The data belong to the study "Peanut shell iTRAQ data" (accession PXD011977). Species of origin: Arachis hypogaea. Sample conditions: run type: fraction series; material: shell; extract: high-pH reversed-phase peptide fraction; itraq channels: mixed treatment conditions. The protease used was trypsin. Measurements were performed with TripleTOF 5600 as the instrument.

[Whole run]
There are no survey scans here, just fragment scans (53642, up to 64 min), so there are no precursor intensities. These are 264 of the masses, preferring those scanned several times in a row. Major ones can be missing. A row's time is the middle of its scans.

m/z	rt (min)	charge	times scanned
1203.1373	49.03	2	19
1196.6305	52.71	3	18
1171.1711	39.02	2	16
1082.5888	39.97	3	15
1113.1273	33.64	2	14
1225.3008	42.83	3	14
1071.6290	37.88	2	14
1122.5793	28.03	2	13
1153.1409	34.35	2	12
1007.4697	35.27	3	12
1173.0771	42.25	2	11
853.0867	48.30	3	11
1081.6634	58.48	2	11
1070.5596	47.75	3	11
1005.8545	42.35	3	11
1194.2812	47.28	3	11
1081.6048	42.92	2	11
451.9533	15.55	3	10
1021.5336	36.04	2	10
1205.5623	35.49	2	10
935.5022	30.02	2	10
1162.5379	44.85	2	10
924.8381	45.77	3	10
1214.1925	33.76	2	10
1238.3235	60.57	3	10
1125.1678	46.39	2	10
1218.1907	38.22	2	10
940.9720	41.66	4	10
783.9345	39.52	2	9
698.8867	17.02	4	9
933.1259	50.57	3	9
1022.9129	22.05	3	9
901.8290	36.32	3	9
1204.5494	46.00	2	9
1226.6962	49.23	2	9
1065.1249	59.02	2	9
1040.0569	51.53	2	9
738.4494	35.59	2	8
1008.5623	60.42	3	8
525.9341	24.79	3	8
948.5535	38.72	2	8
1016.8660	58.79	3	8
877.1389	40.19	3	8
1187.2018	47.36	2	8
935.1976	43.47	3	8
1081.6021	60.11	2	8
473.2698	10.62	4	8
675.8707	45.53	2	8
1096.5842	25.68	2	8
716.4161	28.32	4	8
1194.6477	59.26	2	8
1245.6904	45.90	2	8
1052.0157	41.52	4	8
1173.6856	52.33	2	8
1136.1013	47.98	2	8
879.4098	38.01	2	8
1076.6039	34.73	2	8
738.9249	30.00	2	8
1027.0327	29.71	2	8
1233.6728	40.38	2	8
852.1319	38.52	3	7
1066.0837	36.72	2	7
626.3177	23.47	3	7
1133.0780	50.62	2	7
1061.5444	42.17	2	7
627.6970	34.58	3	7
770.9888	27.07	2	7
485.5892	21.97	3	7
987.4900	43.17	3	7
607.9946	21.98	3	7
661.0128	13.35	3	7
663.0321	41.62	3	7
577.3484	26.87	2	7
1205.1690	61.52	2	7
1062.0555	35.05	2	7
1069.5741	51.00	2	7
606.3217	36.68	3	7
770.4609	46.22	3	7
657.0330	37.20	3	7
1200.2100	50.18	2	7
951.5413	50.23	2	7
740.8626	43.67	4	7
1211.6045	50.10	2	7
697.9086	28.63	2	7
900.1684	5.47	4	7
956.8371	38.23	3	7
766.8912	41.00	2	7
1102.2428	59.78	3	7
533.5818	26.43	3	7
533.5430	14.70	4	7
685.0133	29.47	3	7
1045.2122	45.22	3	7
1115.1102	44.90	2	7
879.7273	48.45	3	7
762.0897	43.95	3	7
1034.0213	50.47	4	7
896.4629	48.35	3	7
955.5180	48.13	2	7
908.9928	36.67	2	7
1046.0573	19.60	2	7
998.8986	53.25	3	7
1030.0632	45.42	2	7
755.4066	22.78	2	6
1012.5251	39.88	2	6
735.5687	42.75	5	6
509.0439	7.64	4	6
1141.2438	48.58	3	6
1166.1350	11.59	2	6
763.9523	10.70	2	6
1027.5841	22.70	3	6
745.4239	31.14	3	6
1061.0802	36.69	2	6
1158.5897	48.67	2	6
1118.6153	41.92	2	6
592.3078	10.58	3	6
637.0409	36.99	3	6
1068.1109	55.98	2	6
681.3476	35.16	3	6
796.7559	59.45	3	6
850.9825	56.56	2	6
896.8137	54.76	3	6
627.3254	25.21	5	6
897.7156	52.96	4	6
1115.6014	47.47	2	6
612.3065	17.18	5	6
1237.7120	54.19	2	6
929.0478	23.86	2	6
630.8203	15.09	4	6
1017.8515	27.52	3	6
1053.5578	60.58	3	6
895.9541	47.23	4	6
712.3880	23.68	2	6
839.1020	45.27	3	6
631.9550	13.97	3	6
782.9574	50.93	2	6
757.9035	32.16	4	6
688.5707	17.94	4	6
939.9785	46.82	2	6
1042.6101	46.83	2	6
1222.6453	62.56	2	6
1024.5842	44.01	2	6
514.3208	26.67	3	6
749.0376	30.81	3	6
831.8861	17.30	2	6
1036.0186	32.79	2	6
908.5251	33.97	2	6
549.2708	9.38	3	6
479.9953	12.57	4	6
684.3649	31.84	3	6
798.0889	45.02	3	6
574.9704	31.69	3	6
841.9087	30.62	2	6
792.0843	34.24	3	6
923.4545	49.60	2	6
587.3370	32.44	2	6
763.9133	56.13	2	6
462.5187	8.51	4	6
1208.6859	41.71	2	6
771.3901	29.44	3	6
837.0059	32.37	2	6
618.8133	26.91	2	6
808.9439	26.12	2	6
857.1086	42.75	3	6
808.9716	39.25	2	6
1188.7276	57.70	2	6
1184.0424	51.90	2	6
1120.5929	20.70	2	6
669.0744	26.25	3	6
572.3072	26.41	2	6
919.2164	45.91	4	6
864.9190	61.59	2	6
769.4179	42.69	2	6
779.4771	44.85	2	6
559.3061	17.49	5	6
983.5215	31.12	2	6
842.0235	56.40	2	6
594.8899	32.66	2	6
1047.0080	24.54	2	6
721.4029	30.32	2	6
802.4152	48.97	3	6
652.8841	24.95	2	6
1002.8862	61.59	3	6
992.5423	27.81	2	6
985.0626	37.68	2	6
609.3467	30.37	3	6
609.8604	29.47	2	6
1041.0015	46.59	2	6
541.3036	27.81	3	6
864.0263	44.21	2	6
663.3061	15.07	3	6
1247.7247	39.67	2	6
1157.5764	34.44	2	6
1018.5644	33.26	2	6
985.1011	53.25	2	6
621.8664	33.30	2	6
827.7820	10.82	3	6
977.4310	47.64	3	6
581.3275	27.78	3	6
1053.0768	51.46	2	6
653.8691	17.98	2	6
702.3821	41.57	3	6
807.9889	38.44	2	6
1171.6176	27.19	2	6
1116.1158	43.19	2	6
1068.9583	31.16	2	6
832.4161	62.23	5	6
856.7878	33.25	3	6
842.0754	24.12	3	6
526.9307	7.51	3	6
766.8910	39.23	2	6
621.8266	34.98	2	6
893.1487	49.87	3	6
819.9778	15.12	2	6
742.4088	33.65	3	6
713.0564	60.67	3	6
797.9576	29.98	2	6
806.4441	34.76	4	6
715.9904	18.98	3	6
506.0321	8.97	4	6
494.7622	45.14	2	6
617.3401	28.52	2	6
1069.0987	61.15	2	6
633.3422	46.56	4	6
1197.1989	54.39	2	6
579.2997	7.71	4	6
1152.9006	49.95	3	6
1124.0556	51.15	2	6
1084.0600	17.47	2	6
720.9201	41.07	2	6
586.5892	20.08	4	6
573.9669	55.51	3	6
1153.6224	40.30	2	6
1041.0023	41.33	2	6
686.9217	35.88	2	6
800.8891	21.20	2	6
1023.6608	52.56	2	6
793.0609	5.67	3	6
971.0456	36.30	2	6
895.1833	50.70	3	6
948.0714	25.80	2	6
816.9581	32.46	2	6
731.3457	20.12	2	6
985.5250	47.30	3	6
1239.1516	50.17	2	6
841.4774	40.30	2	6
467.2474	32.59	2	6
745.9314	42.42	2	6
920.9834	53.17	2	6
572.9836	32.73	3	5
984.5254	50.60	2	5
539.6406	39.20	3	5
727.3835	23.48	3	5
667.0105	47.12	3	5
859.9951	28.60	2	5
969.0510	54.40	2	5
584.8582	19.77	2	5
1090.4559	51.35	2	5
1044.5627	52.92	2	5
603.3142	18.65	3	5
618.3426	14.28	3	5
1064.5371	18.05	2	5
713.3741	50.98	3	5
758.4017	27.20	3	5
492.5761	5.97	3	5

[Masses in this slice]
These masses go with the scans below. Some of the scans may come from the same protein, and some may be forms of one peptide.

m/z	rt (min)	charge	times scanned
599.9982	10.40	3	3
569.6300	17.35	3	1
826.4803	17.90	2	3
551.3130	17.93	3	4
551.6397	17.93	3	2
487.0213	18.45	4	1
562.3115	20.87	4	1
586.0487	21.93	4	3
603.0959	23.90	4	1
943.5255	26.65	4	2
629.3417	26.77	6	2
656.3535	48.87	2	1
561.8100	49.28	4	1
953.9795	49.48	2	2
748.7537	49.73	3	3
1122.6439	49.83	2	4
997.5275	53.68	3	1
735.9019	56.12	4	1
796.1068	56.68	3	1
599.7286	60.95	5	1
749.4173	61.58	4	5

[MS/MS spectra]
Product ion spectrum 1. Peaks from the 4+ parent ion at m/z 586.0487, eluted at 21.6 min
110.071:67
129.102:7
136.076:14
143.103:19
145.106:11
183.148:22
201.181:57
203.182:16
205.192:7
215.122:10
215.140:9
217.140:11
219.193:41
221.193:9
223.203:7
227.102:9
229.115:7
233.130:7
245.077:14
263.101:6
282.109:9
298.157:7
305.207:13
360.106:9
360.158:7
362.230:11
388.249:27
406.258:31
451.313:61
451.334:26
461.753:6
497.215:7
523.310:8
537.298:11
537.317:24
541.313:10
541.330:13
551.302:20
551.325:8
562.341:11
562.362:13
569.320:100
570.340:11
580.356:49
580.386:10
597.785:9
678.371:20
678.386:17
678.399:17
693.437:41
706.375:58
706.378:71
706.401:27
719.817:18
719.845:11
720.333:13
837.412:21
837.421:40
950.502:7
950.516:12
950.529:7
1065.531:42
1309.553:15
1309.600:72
Ions assigned: 110.071 (immonium H) | 136.076 (immonium Y) | 227.102 (internal EP) | 229.115 (internal ID) | 245.077 (internal DE) | 360.158 (internal MID) | 406.258 (b1) | 451.313 (y1) | 497.215 (internal HMID) | 541.330 (a2) | 551.302 (b2-H2O) | 562.341 (y2-H2O) | 569.320 (b2) | 580.356 (y2) | 597.785 (b7²⁺) | 678.386 (a3) | 693.437 (y3) | 706.378 (b3) | 719.817 (b9²⁺) | 837.421 (b4) | 950.502 (b5) | 1065.531 (b6) | 1309.600 (b8)
Proposed peptide: (itraq8)-TYHMIDEDEPILEK(itraq8), secure
Source protein: Nucleosome assembly protein (Ahy_A01g001634, A0A445EPA3)

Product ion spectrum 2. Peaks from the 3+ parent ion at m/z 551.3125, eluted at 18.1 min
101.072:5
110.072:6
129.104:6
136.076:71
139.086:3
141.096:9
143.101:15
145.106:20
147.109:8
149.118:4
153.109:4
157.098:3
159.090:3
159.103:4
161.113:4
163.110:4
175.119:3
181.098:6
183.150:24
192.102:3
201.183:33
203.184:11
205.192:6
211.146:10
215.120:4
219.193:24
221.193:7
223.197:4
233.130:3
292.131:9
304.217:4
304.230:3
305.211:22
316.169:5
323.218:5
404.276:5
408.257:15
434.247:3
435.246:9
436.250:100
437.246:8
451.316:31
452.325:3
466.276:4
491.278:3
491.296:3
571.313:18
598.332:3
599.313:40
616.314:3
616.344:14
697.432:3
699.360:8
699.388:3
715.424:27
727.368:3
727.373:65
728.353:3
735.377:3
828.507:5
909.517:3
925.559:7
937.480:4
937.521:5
Ions assigned: 101.072 (immonium Q) | 136.076 (immonium Y) | 305.211 (intact tag) | 408.257 (a1) | 436.250 (b1) | 451.316 (y1) | 571.313 (a2) | 599.313 (b2) | 715.424 (y3) | 727.373 (b3) | 828.507 (y4) | 925.559 (y5)
Proposed peptide: (itraq8)-MYQPLYTK(itraq8), secure
Source protein: Nucleosome assembly protein (Ahy_A01g001634, A0A445EPA3)

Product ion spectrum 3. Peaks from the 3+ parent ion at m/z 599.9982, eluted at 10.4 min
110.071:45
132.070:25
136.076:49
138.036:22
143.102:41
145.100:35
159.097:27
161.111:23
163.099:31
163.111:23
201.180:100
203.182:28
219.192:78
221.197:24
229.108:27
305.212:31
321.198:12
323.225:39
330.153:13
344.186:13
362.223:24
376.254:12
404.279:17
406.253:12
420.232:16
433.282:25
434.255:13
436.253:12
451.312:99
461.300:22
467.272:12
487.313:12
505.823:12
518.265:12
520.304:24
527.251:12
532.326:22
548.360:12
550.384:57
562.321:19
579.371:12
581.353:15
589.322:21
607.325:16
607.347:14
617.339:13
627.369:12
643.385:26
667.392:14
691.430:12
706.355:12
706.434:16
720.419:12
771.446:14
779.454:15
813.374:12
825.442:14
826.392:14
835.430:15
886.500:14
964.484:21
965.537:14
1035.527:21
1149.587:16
Ions assigned: 305.212 (intact tag) | 376.254 (b1) | 451.312 (y1) | 520.304 (b3) | 550.384 (y2) | 589.322 (b4-H2O) | 607.325 (b4) | 720.419 (b5) | 835.430 (b6) | 964.484 (b7) | 1035.527 (b8) | 1149.587 (b9)
Proposed peptide: (itraq8)-AGSSIDEANVVK(itraq8), secure
Source protein: Elongation factor P (Ahy_B04g071471, A0A444ZKS3)

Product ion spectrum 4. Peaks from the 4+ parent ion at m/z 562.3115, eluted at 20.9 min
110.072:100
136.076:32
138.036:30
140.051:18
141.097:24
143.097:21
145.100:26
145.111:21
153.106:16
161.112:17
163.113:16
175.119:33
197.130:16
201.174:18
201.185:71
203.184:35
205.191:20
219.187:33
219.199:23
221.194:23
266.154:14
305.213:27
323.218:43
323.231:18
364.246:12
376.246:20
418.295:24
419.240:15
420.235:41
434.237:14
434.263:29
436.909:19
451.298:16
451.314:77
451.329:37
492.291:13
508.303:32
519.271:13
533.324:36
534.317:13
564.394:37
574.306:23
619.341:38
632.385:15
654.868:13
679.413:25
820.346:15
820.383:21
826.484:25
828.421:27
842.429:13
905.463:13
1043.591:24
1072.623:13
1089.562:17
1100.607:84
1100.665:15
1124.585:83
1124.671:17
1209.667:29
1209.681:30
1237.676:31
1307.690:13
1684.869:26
Ions assigned: 110.072 (immonium H) | 305.213 (intact tag) | 418.295 (b1) | 451.314 (y1) | 619.341 (b7²⁺) | 826.484 (b4) | 828.421 (y10-NH3²⁺) | 1100.607 (b6) | 1209.667 (a7) | 1237.676 (b7)
Proposed peptide: (itraq8)-LRDHHHHHHQRK(itraq8), uncertain
Source protein: VQ domain-containing protein (Ahy_A07g036972, A0A445CHH1), if the peptide is right

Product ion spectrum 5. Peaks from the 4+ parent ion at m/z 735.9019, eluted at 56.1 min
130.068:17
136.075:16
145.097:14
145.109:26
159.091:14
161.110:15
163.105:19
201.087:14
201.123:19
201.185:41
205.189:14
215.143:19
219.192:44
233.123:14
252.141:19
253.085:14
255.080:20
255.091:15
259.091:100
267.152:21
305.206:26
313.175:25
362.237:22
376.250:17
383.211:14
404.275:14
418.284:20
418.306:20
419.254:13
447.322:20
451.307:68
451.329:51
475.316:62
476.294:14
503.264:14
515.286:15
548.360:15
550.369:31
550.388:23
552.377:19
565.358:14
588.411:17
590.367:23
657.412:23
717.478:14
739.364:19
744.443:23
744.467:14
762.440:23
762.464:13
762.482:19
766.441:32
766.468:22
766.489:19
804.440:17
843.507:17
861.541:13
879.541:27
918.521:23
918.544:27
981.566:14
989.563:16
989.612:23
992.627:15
Ions assigned: 362.237 (b1) | 447.322 (a2) | 475.316 (b2) | 550.388 (y2) | 588.411 (b3) | 657.412 (b4-H2O) | 744.467 (b5-H2O) | 762.464 (b5) | 766.468 (y4) | 843.507 (b6-H2O) | 861.541 (b6) | 879.541 (y5) | 918.544 (b7) | 989.612 (b8) | 992.627 (y6)
Proposed peptide: (itraq8)-GILSSVGAEADDDSITLLLSEVK(itraq8), secure
Source protein: 60S acidic ribosomal protein (Ahy_B05g078484, A0A444Z788)

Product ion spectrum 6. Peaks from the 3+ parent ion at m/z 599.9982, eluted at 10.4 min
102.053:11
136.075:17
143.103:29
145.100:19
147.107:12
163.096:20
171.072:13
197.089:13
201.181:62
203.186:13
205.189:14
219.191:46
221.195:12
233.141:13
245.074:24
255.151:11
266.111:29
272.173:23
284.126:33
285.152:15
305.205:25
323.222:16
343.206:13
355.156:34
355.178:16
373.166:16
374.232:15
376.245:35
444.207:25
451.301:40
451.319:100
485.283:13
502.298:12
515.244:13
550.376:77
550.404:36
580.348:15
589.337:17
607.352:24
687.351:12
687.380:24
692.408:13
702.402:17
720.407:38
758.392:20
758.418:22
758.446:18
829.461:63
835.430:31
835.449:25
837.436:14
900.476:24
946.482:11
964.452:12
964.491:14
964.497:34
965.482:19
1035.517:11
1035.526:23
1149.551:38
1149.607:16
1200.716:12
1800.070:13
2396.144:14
Same precursor as scan 3 and at about the same time. Recurring here: scan 3's b1, b5, b6, b7, b8, y1 and y2.
Ions assigned: 102.053 (immonium E) | 285.152 (internal ANV) | 376.245 (b1) | 451.319 (y1) | 502.298 (b3-H2O) | 550.376 (y2) | 702.402 (b5-H2O) | 720.407 (b5) | 835.449 (b6) | 946.482 (b7-H2O) | 964.491 (b7) | 1035.526 (b8) | 1149.551 (b9)
Proposed peptide: (itraq8)-AGSSIDEANVVK(itraq8), secure
Source protein: Elongation factor P (Ahy_B04g071471, A0A444ZKS3)

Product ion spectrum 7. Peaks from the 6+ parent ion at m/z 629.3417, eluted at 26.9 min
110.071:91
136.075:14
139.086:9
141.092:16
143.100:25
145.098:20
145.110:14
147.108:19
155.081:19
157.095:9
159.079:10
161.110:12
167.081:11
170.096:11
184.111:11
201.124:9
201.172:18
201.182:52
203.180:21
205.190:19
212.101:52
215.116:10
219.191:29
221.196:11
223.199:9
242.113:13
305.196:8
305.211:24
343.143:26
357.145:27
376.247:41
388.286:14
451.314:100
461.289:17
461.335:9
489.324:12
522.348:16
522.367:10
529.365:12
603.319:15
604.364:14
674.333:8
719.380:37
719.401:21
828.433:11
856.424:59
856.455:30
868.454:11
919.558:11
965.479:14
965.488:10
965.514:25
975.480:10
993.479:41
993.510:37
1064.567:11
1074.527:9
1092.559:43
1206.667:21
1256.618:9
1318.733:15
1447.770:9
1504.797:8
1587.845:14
Ions assigned: 110.071 (immonium H) | 242.113 (internal PGS) | 305.196 (y3²⁺) | 305.211 (intact tag) | 343.143 (internal PNM) | 376.247 (b1) | 451.314 (y1) | 461.335 (a2) | 489.324 (b2) | 522.348 (y2) | 603.319 (b8²⁺) | 604.364 (b3) | 719.380 (b4) | 856.455 (b5) | 868.454 (y6) | 965.514 (y7) | 975.480 (b6-H2O) | 993.510 (b6) | 1064.567 (a7) | 1092.559 (b7) | 1318.733 (b9) | 1447.770 (b10) | 1504.797 (b11) | 1587.845 (b12-H2O)
Proposed peptide: (itraq8)-ALN(deam)DHHVLLEGTLLK(itraq8)PNMVTPGSDSAK(itraq8), secure
Source protein: Fructose-bisphosphate aldolase (Ahy_A07g032979, T2B9M0)

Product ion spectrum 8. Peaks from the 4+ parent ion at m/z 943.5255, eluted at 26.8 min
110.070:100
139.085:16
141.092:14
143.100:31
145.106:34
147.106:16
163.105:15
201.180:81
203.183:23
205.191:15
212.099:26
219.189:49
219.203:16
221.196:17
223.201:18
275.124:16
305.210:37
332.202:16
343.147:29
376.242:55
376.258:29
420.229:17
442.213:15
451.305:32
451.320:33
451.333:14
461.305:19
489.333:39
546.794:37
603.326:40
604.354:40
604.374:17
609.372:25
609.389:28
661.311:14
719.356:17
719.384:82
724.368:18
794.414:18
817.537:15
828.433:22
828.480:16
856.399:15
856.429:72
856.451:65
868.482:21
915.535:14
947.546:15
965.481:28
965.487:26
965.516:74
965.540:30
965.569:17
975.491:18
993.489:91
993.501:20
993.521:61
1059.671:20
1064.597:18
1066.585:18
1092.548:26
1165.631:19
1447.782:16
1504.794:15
Same neutral mass as scan 7, at another charge and at about the same time. Shared peaks include scan 7's b4, b5, b6, b8²⁺, b10, b11, y1 and y7.
Ions assigned: 110.070 (immonium H) | 305.210 (intact tag) | 442.213 (internal PNMV) | 451.320 (y1) | 489.333 (b2) | 546.794 (b7²⁺) | 603.326 (b8²⁺) | 604.354 (b3) | 609.389 (y3) | 719.384 (b4) | 794.414 (y5-NH3) | 856.451 (b5) | 868.482 (y6) | 965.516 (y7) | 975.491 (b6-H2O) | 993.501 (b6) | 1066.585 (y8) | 1165.631 (y9) | 1447.782 (b10) | 1504.794 (b11)
Proposed peptide: (itraq8)-ALN(deam)DHHVLLEGTLLK(itraq8)PNMVTPGSDSAK(itraq8), secure
Source protein: Fructose-bisphosphate aldolase (Ahy_A07g032979, T2B9M0)

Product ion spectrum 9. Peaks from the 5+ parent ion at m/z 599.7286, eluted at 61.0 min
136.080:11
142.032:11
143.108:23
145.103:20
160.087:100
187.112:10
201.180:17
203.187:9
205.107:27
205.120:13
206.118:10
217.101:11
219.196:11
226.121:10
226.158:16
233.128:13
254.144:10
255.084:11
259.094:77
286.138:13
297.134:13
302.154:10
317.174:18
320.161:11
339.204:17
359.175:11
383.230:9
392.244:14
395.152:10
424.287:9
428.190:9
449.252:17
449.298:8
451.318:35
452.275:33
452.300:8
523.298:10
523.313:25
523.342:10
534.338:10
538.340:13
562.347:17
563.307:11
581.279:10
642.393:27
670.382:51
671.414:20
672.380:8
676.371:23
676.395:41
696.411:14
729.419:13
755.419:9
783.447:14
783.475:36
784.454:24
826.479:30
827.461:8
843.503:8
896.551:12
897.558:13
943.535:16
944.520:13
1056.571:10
Ions assigned: 392.244 (b1) | 451.318 (y1) | 562.347 (b3) | 676.395 (b4) | 729.419 (y3) | 826.479 (y4)
Proposed peptide: (itraq8)-SGLNPSTLLDVLDLGAIANPMFK(itraq8), probable
Source protein: Glyoxylate/succinic semialdehyde reductase (Ahy_A02g009788, A0A445EID0)

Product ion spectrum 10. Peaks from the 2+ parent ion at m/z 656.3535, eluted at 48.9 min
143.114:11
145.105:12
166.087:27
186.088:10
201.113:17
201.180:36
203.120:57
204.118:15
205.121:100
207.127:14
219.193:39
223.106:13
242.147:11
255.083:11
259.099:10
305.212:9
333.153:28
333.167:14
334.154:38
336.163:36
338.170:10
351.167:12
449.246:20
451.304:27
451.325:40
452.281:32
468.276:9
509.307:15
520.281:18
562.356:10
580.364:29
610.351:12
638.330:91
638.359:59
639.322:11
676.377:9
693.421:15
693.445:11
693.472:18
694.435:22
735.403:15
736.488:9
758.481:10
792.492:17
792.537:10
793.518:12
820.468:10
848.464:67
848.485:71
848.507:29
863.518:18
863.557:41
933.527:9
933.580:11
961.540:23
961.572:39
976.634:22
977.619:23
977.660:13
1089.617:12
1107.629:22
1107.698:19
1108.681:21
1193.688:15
Ions assigned: 166.087 (y1) | 223.106 (y2) | 305.212 (intact tag) | 351.167 (y3) | 452.281 (b1) | 509.307 (b2) | 610.351 (a3) | 735.403 (b4) | 848.485 (b5) | 933.580 (a6) | 961.572 (b6) | 1089.617 (b7)
Proposed peptide: (itraq8)-FGEPLIQGF, secure
Source protein: phosphoribosylformylglycinamidine synthase (Ahy_A08g040231, A0A445BYL8)

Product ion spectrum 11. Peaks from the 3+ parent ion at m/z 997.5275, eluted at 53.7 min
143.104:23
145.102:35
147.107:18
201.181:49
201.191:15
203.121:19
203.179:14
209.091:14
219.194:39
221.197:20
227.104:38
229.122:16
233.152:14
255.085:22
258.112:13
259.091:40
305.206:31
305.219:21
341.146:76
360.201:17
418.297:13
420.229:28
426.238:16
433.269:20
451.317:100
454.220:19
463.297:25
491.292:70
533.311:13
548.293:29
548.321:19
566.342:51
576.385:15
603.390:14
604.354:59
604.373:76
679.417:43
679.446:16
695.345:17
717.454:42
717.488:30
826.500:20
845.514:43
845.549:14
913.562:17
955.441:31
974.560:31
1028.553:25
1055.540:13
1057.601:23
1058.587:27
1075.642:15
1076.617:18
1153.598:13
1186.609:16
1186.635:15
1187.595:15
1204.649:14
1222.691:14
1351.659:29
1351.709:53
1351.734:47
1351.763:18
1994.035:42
Ions assigned: 341.146 (internal PEN) | 451.317 (y1) | 463.297 (a1) | 491.292 (b1) | 566.342 (y2) | 576.385 (a2) | 604.373 (b2) | 679.417 (y3) | 717.454 (b3) | 826.500 (y4) | 845.514 (b4) | 974.560 (b5) | 1028.553 (y6) | 1057.601 (b6-H2O) | 1058.587 (b6-NH3) | 1186.635 (y8) | 1204.649 (b7-H2O) | 1222.691 (b7) | 1351.709 (b8)
Proposed peptide: (itraq8)-WLLQETFEPENLGTDSFLDK(itraq8), secure
Source protein: phosphoribosylformylglycinamidine synthase (Ahy_A08g040231, A0A445BYL8)

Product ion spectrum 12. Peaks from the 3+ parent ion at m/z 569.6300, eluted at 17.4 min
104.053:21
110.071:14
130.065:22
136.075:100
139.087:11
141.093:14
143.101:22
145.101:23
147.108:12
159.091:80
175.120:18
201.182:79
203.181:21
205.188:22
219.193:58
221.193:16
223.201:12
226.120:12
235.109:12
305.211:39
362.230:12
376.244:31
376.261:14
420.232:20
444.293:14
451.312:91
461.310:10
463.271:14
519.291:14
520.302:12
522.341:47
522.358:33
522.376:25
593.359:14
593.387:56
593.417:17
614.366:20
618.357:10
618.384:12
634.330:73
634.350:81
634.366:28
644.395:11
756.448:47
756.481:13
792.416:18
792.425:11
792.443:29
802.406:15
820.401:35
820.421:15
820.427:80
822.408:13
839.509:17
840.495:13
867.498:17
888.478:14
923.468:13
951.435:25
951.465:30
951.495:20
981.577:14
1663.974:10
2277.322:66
Ions assigned: 104.053 (immonium M) | 136.075 (immonium Y) | 159.091 (immonium W) | 305.211 (intact tag) | 376.244 (b1) | 451.312 (y1) | 520.302 (b3) | 522.358 (y2) | 593.387 (y3) | 634.350 (b4) | 756.448 (y4) | 792.425 (a5) | 802.406 (b5-H2O) | 820.427 (b5) | 923.468 (a6) | 951.465 (b6)
Proposed peptide: (itraq8)-ASGNWMYAAK(itraq8), secure
Source protein: phosphoribosylformylglycinamidine synthase (Ahy_A08g040231, A0A445BYL8)

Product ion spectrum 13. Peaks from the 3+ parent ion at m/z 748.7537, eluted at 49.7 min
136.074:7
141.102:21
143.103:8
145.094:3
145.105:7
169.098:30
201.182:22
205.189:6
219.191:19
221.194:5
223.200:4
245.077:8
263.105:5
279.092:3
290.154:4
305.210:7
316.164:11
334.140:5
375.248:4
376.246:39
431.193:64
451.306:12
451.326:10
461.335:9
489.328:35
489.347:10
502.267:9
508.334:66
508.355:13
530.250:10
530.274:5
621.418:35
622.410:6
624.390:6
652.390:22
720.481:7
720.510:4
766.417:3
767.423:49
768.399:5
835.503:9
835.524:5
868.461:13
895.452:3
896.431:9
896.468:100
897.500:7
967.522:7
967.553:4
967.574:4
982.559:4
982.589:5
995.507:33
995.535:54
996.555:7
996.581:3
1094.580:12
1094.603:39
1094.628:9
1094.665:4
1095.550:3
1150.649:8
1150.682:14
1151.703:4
Ions assigned: 136.074 (immonium Y) | 141.102 (internal PA-CO) | 169.098 (internal PA) | 245.077 (internal DE) | 263.105 (internal FD) | 305.210 (intact tag) | 316.164 (internal PAF) | 334.140 (internal AFD) | 376.246 (b1) | 431.193 (internal PAFD) | 451.326 (y1) | 461.335 (a2) | 489.328 (b2) | 508.334 (y2) | 621.418 (y3) | 624.390 (a3) | 652.390 (b3) | 720.481 (y4) | 767.423 (b4) | 835.524 (y5) | 896.468 (b5) | 982.589 (y6) | 995.535 (b6) | 1094.603 (b7) | 1150.682 (y8)
Proposed peptide: (itraq8)-ALYDEVVPAFDVLGK(itraq8), secure
Source protein: Glyoxylate/succinic semialdehyde reductase (Ahy_A02g009788, A0A445EID0)

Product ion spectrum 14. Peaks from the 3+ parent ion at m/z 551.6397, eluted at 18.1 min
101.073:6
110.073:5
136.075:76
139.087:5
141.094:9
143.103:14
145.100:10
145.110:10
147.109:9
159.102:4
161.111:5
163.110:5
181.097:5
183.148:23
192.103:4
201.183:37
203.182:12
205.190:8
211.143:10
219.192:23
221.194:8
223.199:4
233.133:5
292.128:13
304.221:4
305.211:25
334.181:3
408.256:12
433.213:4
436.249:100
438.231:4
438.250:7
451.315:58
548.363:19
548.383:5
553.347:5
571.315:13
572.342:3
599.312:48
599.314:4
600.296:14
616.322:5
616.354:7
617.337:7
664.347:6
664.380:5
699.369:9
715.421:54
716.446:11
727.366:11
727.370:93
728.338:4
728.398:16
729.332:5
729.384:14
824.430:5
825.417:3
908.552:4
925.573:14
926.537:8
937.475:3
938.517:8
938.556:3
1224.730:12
Ions assigned: 136.075 (immonium Y) | 183.148 (internal PL-CO) | 211.143 (internal PL) | 292.128 (internal YQ) | 305.211 (intact tag) | 408.256 (a1) | 436.249 (b1) | 451.315 (y1) | 571.315 (a2) | 599.314 (b2) | 699.369 (a3) | 715.421 (y3) | 727.370 (b3) | 824.430 (b4) | 908.552 (y5-NH3) | 925.573 (y5)
Proposed peptide: (itraq8)-MYQPLYTK(itraq8) at M+1, probable
Source protein: Nucleosome assembly protein (Ahy_A01g001634, A0A445EPA3)

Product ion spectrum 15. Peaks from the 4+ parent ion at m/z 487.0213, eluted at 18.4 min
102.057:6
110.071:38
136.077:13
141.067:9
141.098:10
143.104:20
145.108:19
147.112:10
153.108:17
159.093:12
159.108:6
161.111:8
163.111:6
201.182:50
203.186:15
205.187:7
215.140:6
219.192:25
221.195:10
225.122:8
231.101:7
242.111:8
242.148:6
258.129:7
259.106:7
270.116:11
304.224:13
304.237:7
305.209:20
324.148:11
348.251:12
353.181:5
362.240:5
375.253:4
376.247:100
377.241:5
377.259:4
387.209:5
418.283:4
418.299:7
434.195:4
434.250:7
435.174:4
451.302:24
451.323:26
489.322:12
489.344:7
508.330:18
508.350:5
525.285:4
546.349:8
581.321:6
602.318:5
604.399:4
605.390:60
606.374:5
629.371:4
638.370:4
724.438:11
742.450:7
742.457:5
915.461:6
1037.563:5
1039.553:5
Ions assigned: 110.071 (immonium H) | 159.093 (immonium W) | 305.209 (intact tag) | 348.251 (a1) | 376.247 (b1) | 451.323 (y1) | 489.322 (b2) | 508.330 (y2) | 546.349 (b3) | 605.390 (y3) | 724.438 (y4-H2O) | 742.450 (y4) | 1039.553 (y6-NH3)
Proposed peptide: (itraq8)-AIGTEIQWHPGK(itraq8), secure
Source protein: Nucleosome assembly protein (Ahy_A01g001634, A0A445EPA3)

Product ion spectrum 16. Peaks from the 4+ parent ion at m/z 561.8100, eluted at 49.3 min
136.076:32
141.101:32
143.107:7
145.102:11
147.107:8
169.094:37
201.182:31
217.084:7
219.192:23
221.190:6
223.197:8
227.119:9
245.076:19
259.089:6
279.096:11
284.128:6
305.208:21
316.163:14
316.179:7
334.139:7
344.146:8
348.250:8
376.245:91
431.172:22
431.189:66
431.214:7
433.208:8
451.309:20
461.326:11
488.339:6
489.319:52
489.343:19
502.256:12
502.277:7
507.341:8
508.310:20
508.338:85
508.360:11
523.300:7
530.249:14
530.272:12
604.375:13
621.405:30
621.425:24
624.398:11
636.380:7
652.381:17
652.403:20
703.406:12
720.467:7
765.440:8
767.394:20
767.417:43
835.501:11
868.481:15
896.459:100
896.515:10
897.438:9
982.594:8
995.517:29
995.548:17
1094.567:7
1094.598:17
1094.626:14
The same neutral mass as scan 13, at another charge and at about the same time. Shared peaks include scan 13's b3, b4, b5, b6, b7, y2, y3 and y6.
Ions assigned: 136.076 (immonium Y) | 316.163 (internal PAF) | 334.139 (internal AFD) | 344.146 (internal DEV) | 348.250 (a1) | 376.245 (b1) | 431.189 (internal PAFD) | 433.208 (internal AFDV) | 451.309 (y1) | 489.343 (b2) | 508.338 (y2) | 621.425 (y3) | 624.398 (a3) | 652.403 (b3) | 767.417 (b4) | 896.459 (b5) | 982.594 (y6) | 995.548 (b6) | 1094.598 (b7)
Proposed peptide: (itraq8)-ALYDEVVPAFDVLGK(itraq8), secure
Source protein: Glyoxylate/succinic semialdehyde reductase (Ahy_A02g009788, A0A445EID0)

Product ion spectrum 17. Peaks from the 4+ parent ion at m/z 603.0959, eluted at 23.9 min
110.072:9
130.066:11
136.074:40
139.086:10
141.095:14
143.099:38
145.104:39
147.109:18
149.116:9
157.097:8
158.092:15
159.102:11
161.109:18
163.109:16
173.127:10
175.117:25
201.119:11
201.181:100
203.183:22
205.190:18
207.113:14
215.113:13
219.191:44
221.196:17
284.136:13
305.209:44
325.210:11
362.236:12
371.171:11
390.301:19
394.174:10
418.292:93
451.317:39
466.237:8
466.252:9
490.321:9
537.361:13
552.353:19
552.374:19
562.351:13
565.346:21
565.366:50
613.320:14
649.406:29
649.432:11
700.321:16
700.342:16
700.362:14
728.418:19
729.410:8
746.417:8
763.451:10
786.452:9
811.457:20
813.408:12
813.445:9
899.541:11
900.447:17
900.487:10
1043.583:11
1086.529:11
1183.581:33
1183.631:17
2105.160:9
Ions assigned: 158.092 (y1-NH3) | 175.117 (y1) | 215.113 (y2-NH3) | 305.209 (intact tag) | 362.236 (b1) | 466.237 (y4) | 700.342 (y6) | 813.408 (y7) | 900.447 (y8) | 1086.529 (y9) | 1183.581 (y10)
Proposed peptide: (itraq8)-GK(itraq8)K(itraq8)PWSLSFSFGR, probable
Source protein: Fructose-bisphosphate aldolase (Ahy_A07g032979, T2B9M0)

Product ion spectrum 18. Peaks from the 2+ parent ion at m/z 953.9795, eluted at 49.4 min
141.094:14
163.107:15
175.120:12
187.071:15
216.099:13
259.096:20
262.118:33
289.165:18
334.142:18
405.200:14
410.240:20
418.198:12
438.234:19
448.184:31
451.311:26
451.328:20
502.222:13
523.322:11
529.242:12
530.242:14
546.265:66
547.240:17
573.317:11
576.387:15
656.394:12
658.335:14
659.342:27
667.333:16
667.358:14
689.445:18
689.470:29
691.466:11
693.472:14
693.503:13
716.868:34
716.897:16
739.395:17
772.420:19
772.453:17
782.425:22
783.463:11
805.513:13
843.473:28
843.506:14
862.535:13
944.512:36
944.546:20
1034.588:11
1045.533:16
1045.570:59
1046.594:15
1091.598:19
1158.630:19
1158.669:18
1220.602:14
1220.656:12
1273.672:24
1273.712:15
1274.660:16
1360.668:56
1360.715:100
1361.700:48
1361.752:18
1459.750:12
Ions assigned: 175.120 (y1) | 187.071 (b2) | 262.118 (internal FN) | 289.165 (y2) | 334.142 (b3) | 418.198 (y3) | 448.184 (b4) | 529.242 (b5-H2O) | 546.265 (y4) | 659.342 (y5) | 772.420 (y6) | 843.473 (y7) | 944.512 (y8) | 1045.570 (y9) | 1158.630 (y10) | 1273.672 (y11) | 1360.715 (y12) | 1361.700 (b13) | 1459.750 (y13)
Proposed peptide: DAFNVSDLTTALIQENR, secure
Source protein: Nucleosome assembly protein (Ahy_A01g001634, A0A445EPA3)

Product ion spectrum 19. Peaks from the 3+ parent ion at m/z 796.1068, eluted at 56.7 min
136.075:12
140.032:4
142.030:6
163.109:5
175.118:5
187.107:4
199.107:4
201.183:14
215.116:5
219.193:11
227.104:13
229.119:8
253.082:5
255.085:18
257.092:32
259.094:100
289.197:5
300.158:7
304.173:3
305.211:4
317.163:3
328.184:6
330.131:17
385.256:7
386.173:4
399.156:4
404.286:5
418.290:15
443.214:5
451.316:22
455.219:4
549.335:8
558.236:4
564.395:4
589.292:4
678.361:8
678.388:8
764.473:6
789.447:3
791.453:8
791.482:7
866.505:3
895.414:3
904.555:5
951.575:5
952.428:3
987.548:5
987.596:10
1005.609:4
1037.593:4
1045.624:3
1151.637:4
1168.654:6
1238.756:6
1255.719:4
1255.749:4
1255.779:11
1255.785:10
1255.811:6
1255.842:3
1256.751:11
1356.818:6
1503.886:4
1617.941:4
Ions assigned: 136.075 (immonium Y) | 305.211 (intact tag) | 418.290 (b1) | 443.214 (internal EEAI) | 451.316 (y1) | 549.335 (b2) | 564.395 (y2) | 678.388 (b3) | 764.473 (y4) | 789.447 (y11-H2O²⁺) | 791.453 (b4) | 904.555 (b5) | 987.596 (b6-H2O) | 1005.609 (b6) | 1168.654 (b7)
Proposed peptide: (itraq8)-LMELLTYPEVEEAIK(itraq8), secure
Source protein: chorismate mutase (Ahy_B10g105611, A0A444X8F9)

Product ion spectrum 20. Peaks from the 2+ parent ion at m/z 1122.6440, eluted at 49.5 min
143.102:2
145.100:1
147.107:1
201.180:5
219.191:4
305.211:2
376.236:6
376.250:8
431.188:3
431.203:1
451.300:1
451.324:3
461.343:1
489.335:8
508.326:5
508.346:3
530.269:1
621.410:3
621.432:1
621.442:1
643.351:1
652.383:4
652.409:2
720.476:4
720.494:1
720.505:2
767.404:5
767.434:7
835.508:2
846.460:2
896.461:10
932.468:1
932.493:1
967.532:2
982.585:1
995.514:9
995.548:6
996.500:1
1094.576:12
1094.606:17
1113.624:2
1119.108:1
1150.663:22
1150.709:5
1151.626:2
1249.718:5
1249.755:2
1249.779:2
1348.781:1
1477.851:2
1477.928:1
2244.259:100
The same neutral mass as scan 13, at another charge and at about the same time. The peaks in common include scan 13's b7, y1, y2, y3, y4, y5, y6 and y8.
Ions assigned: 305.211 (intact tag) | 376.250 (b1) | 451.324 (y1) | 461.343 (a2) | 489.335 (b2) | 508.346 (y2) | 621.432 (y3) | 643.351 (internal PAFDVL) | 652.409 (b3) | 720.494 (y4) | 767.434 (b4) | 835.508 (y5) | 896.461 (b5) | 982.585 (y6) | 995.548 (b6) | 1094.606 (b7) | 1113.624 (prec-H2O²⁺) | 1150.663 (y8) | 1249.755 (y9) | 1477.851 (y11)
Proposed peptide: (itraq8)-ALYDEVVPAFDVLGK(itraq8), secure
Source protein: Glyoxylate/succinic semialdehyde reductase (Ahy_A02g009788, A0A445EID0)

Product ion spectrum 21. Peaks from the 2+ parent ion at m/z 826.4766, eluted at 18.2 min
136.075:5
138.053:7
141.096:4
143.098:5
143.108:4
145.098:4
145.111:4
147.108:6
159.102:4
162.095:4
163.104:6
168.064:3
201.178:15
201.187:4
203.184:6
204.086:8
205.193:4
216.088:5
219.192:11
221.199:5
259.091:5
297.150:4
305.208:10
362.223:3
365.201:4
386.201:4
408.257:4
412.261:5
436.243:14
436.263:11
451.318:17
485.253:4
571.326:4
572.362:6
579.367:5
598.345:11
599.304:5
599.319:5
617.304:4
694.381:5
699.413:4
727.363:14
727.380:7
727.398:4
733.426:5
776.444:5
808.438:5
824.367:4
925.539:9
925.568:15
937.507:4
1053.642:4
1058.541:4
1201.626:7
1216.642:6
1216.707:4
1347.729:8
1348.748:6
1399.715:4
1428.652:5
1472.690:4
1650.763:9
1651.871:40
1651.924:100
Same neutral mass as scan 2, at another charge and at about the same time. Shared peaks include that scan's b2, b3, y1 and y5.
Ions assigned: 136.075 (immonium Y) | 408.257 (a1) | 451.318 (y1) | 571.326 (a2) | 599.319 (b2) | 727.380 (b3) | 925.568 (y5) | 937.507 (b5) | 1053.642 (y6) | 1201.626 (b7) | 1216.707 (y7)
Proposed peptide: (itraq8)-MYQPLYTK(itraq8), probable
Source protein: Nucleosome assembly protein (Ahy_A01g001634, A0A445EPA3)

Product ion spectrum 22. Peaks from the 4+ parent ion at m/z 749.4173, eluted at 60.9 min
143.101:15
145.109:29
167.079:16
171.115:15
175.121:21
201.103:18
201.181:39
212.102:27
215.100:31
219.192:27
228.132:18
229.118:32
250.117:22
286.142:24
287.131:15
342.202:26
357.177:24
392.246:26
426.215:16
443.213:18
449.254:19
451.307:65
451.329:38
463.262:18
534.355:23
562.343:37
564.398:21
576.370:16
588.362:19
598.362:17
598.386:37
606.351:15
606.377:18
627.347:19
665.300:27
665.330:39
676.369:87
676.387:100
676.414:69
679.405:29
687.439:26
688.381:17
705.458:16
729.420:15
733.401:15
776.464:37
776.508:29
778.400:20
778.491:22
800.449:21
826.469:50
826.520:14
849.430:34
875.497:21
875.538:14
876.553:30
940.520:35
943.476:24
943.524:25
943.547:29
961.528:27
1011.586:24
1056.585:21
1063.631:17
Same neutral mass as scan 9, at another charge and at about the same time. The peaks in common include scan 9's b1, b3, b4, y1, y3 and y4.
Ions assigned: 342.202 (internal LLD) | 357.177 (internal DLGA) | 392.246 (b1) | 443.213 (internal DVLD) | 451.307 (y1) | 534.355 (a3) | 562.343 (b3) | 598.386 (y2) | 676.387 (b4) | 729.420 (y3) | 826.469 (y4) | 940.520 (y5) | 943.524 (b7-H2O) | 961.528 (b7) | 1056.585 (b8-H2O)
Proposed peptide: (itraq8)-SGLNPSTLLDVLDLGAIANPMFK(itraq8), probable
Source protein: Glyoxylate/succinic semialdehyde reductase (Ahy_A02g009788, A0A445EID0)

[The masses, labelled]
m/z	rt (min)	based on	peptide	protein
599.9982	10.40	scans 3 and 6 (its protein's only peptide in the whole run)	(itraq8)-AGSSIDEANVVK(itraq8)	Elongation factor P (A0A444ZKS3) (rests on one peptide)
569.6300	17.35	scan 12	(itraq8)-ASGNWMYAAK(itraq8)	phosphoribosylformylglycinamidine synthase (A0A445BYL8)
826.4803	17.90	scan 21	(itraq8)-MYQPLYTK(itraq8)	Nucleosome assembly protein (A0A445EPA3)
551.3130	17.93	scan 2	(itraq8)-MYQPLYTK(itraq8)	Nucleosome assembly protein (A0A445EPA3)
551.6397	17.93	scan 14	(itraq8)-MYQPLYTK(itraq8) at M+1	Nucleosome assembly protein (A0A445EPA3)
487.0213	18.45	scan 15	(itraq8)-AIGTEIQWHPGK(itraq8)	Nucleosome assembly protein (A0A445EPA3)
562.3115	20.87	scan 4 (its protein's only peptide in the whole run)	(itraq8)-LRDHHHHHHQRK(itraq8) (only a guess)	VQ domain-containing protein (A0A445CHH1), if the peptide is right (rests on one peptide)
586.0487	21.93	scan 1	(itraq8)-TYHMIDEDEPILEK(itraq8)	Nucleosome assembly protein (A0A445EPA3)
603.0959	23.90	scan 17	(itraq8)-GK(itraq8)K(itraq8)PWSLSFSFGR	Fructose-bisphosphate aldolase (T2B9M0)
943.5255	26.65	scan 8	(itraq8)-ALN(deam)DHHVLLEGTLLK(itraq8)PNMVTPGSDSAK(itraq8)	Fructose-bisphosphate aldolase (T2B9M0)
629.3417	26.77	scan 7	(itraq8)-ALN(deam)DHHVLLEGTLLK(itraq8)PNMVTPGSDSAK(itraq8)	Fructose-bisphosphate aldolase (T2B9M0)
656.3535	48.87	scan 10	(itraq8)-FGEPLIQGF	phosphoribosylformylglycinamidine synthase (A0A445BYL8)
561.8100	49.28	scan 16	(itraq8)-ALYDEVVPAFDVLGK(itraq8)	Glyoxylate/succinic semialdehyde reductase (A0A445EID0)
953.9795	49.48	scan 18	DAFNVSDLTTALIQENR	Nucleosome assembly protein (A0A445EPA3)
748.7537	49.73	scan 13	(itraq8)-ALYDEVVPAFDVLGK(itraq8)	Glyoxylate/succinic semialdehyde reductase (A0A445EID0)
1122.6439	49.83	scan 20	(itraq8)-ALYDEVVPAFDVLGK(itraq8)	Glyoxylate/succinic semialdehyde reductase (A0A445EID0)
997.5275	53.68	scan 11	(itraq8)-WLLQETFEPENLGTDSFLDK(itraq8)	phosphoribosylformylglycinamidine synthase (A0A445BYL8)
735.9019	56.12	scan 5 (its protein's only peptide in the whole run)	(itraq8)-GILSSVGAEADDDSITLLLSEVK(itraq8)	60S acidic ribosomal protein (A0A444Z788) (rests on one peptide)
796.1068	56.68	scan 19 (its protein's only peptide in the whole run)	(itraq8)-LMELLTYPEVEEAIK(itraq8)	chorismate mutase (A0A444X8F9) (rests on one peptide)
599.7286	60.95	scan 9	(itraq8)-SGLNPSTLLDVLDLGAIANPMFK(itraq8)	Glyoxylate/succinic semialdehyde reductase (A0A445EID0)
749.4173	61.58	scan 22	(itraq8)-SGLNPSTLLDVLDLGAIANPMFK(itraq8)	Glyoxylate/succinic semialdehyde reductase (A0A445EID0)

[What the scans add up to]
- Scans 1, 2, 14, 15, 18 and 21: 4 peptides of Nucleosome assembly protein (Ahy_A01g001634, A0A445EPA3). These scans cover residues 6-22, 86-93 and 186-211 of its 357 residues.
- Scans 7, 8 and 17: 2 peptides of Fructose-bisphosphate aldolase (Ahy_A07g032979, T2B9M0). These scans cover residues 211-237 and 286-298 of its 358 residues.
- Scans 9, 13, 16, 20 and 22: 2 peptides of Glyoxylate/succinic semialdehyde reductase (Ahy_A02g009788, A0A445EID0). These scans cover residues 141-155 and 194-216 of its 291 residues.
- Scans 10, 11 and 12: 3 peptides of phosphoribosylformylglycinamidine synthase (Ahy_A08g040231, A0A445BYL8). These scans cover residues 185-204, 522-530 and 885-894 of its 1448 residues.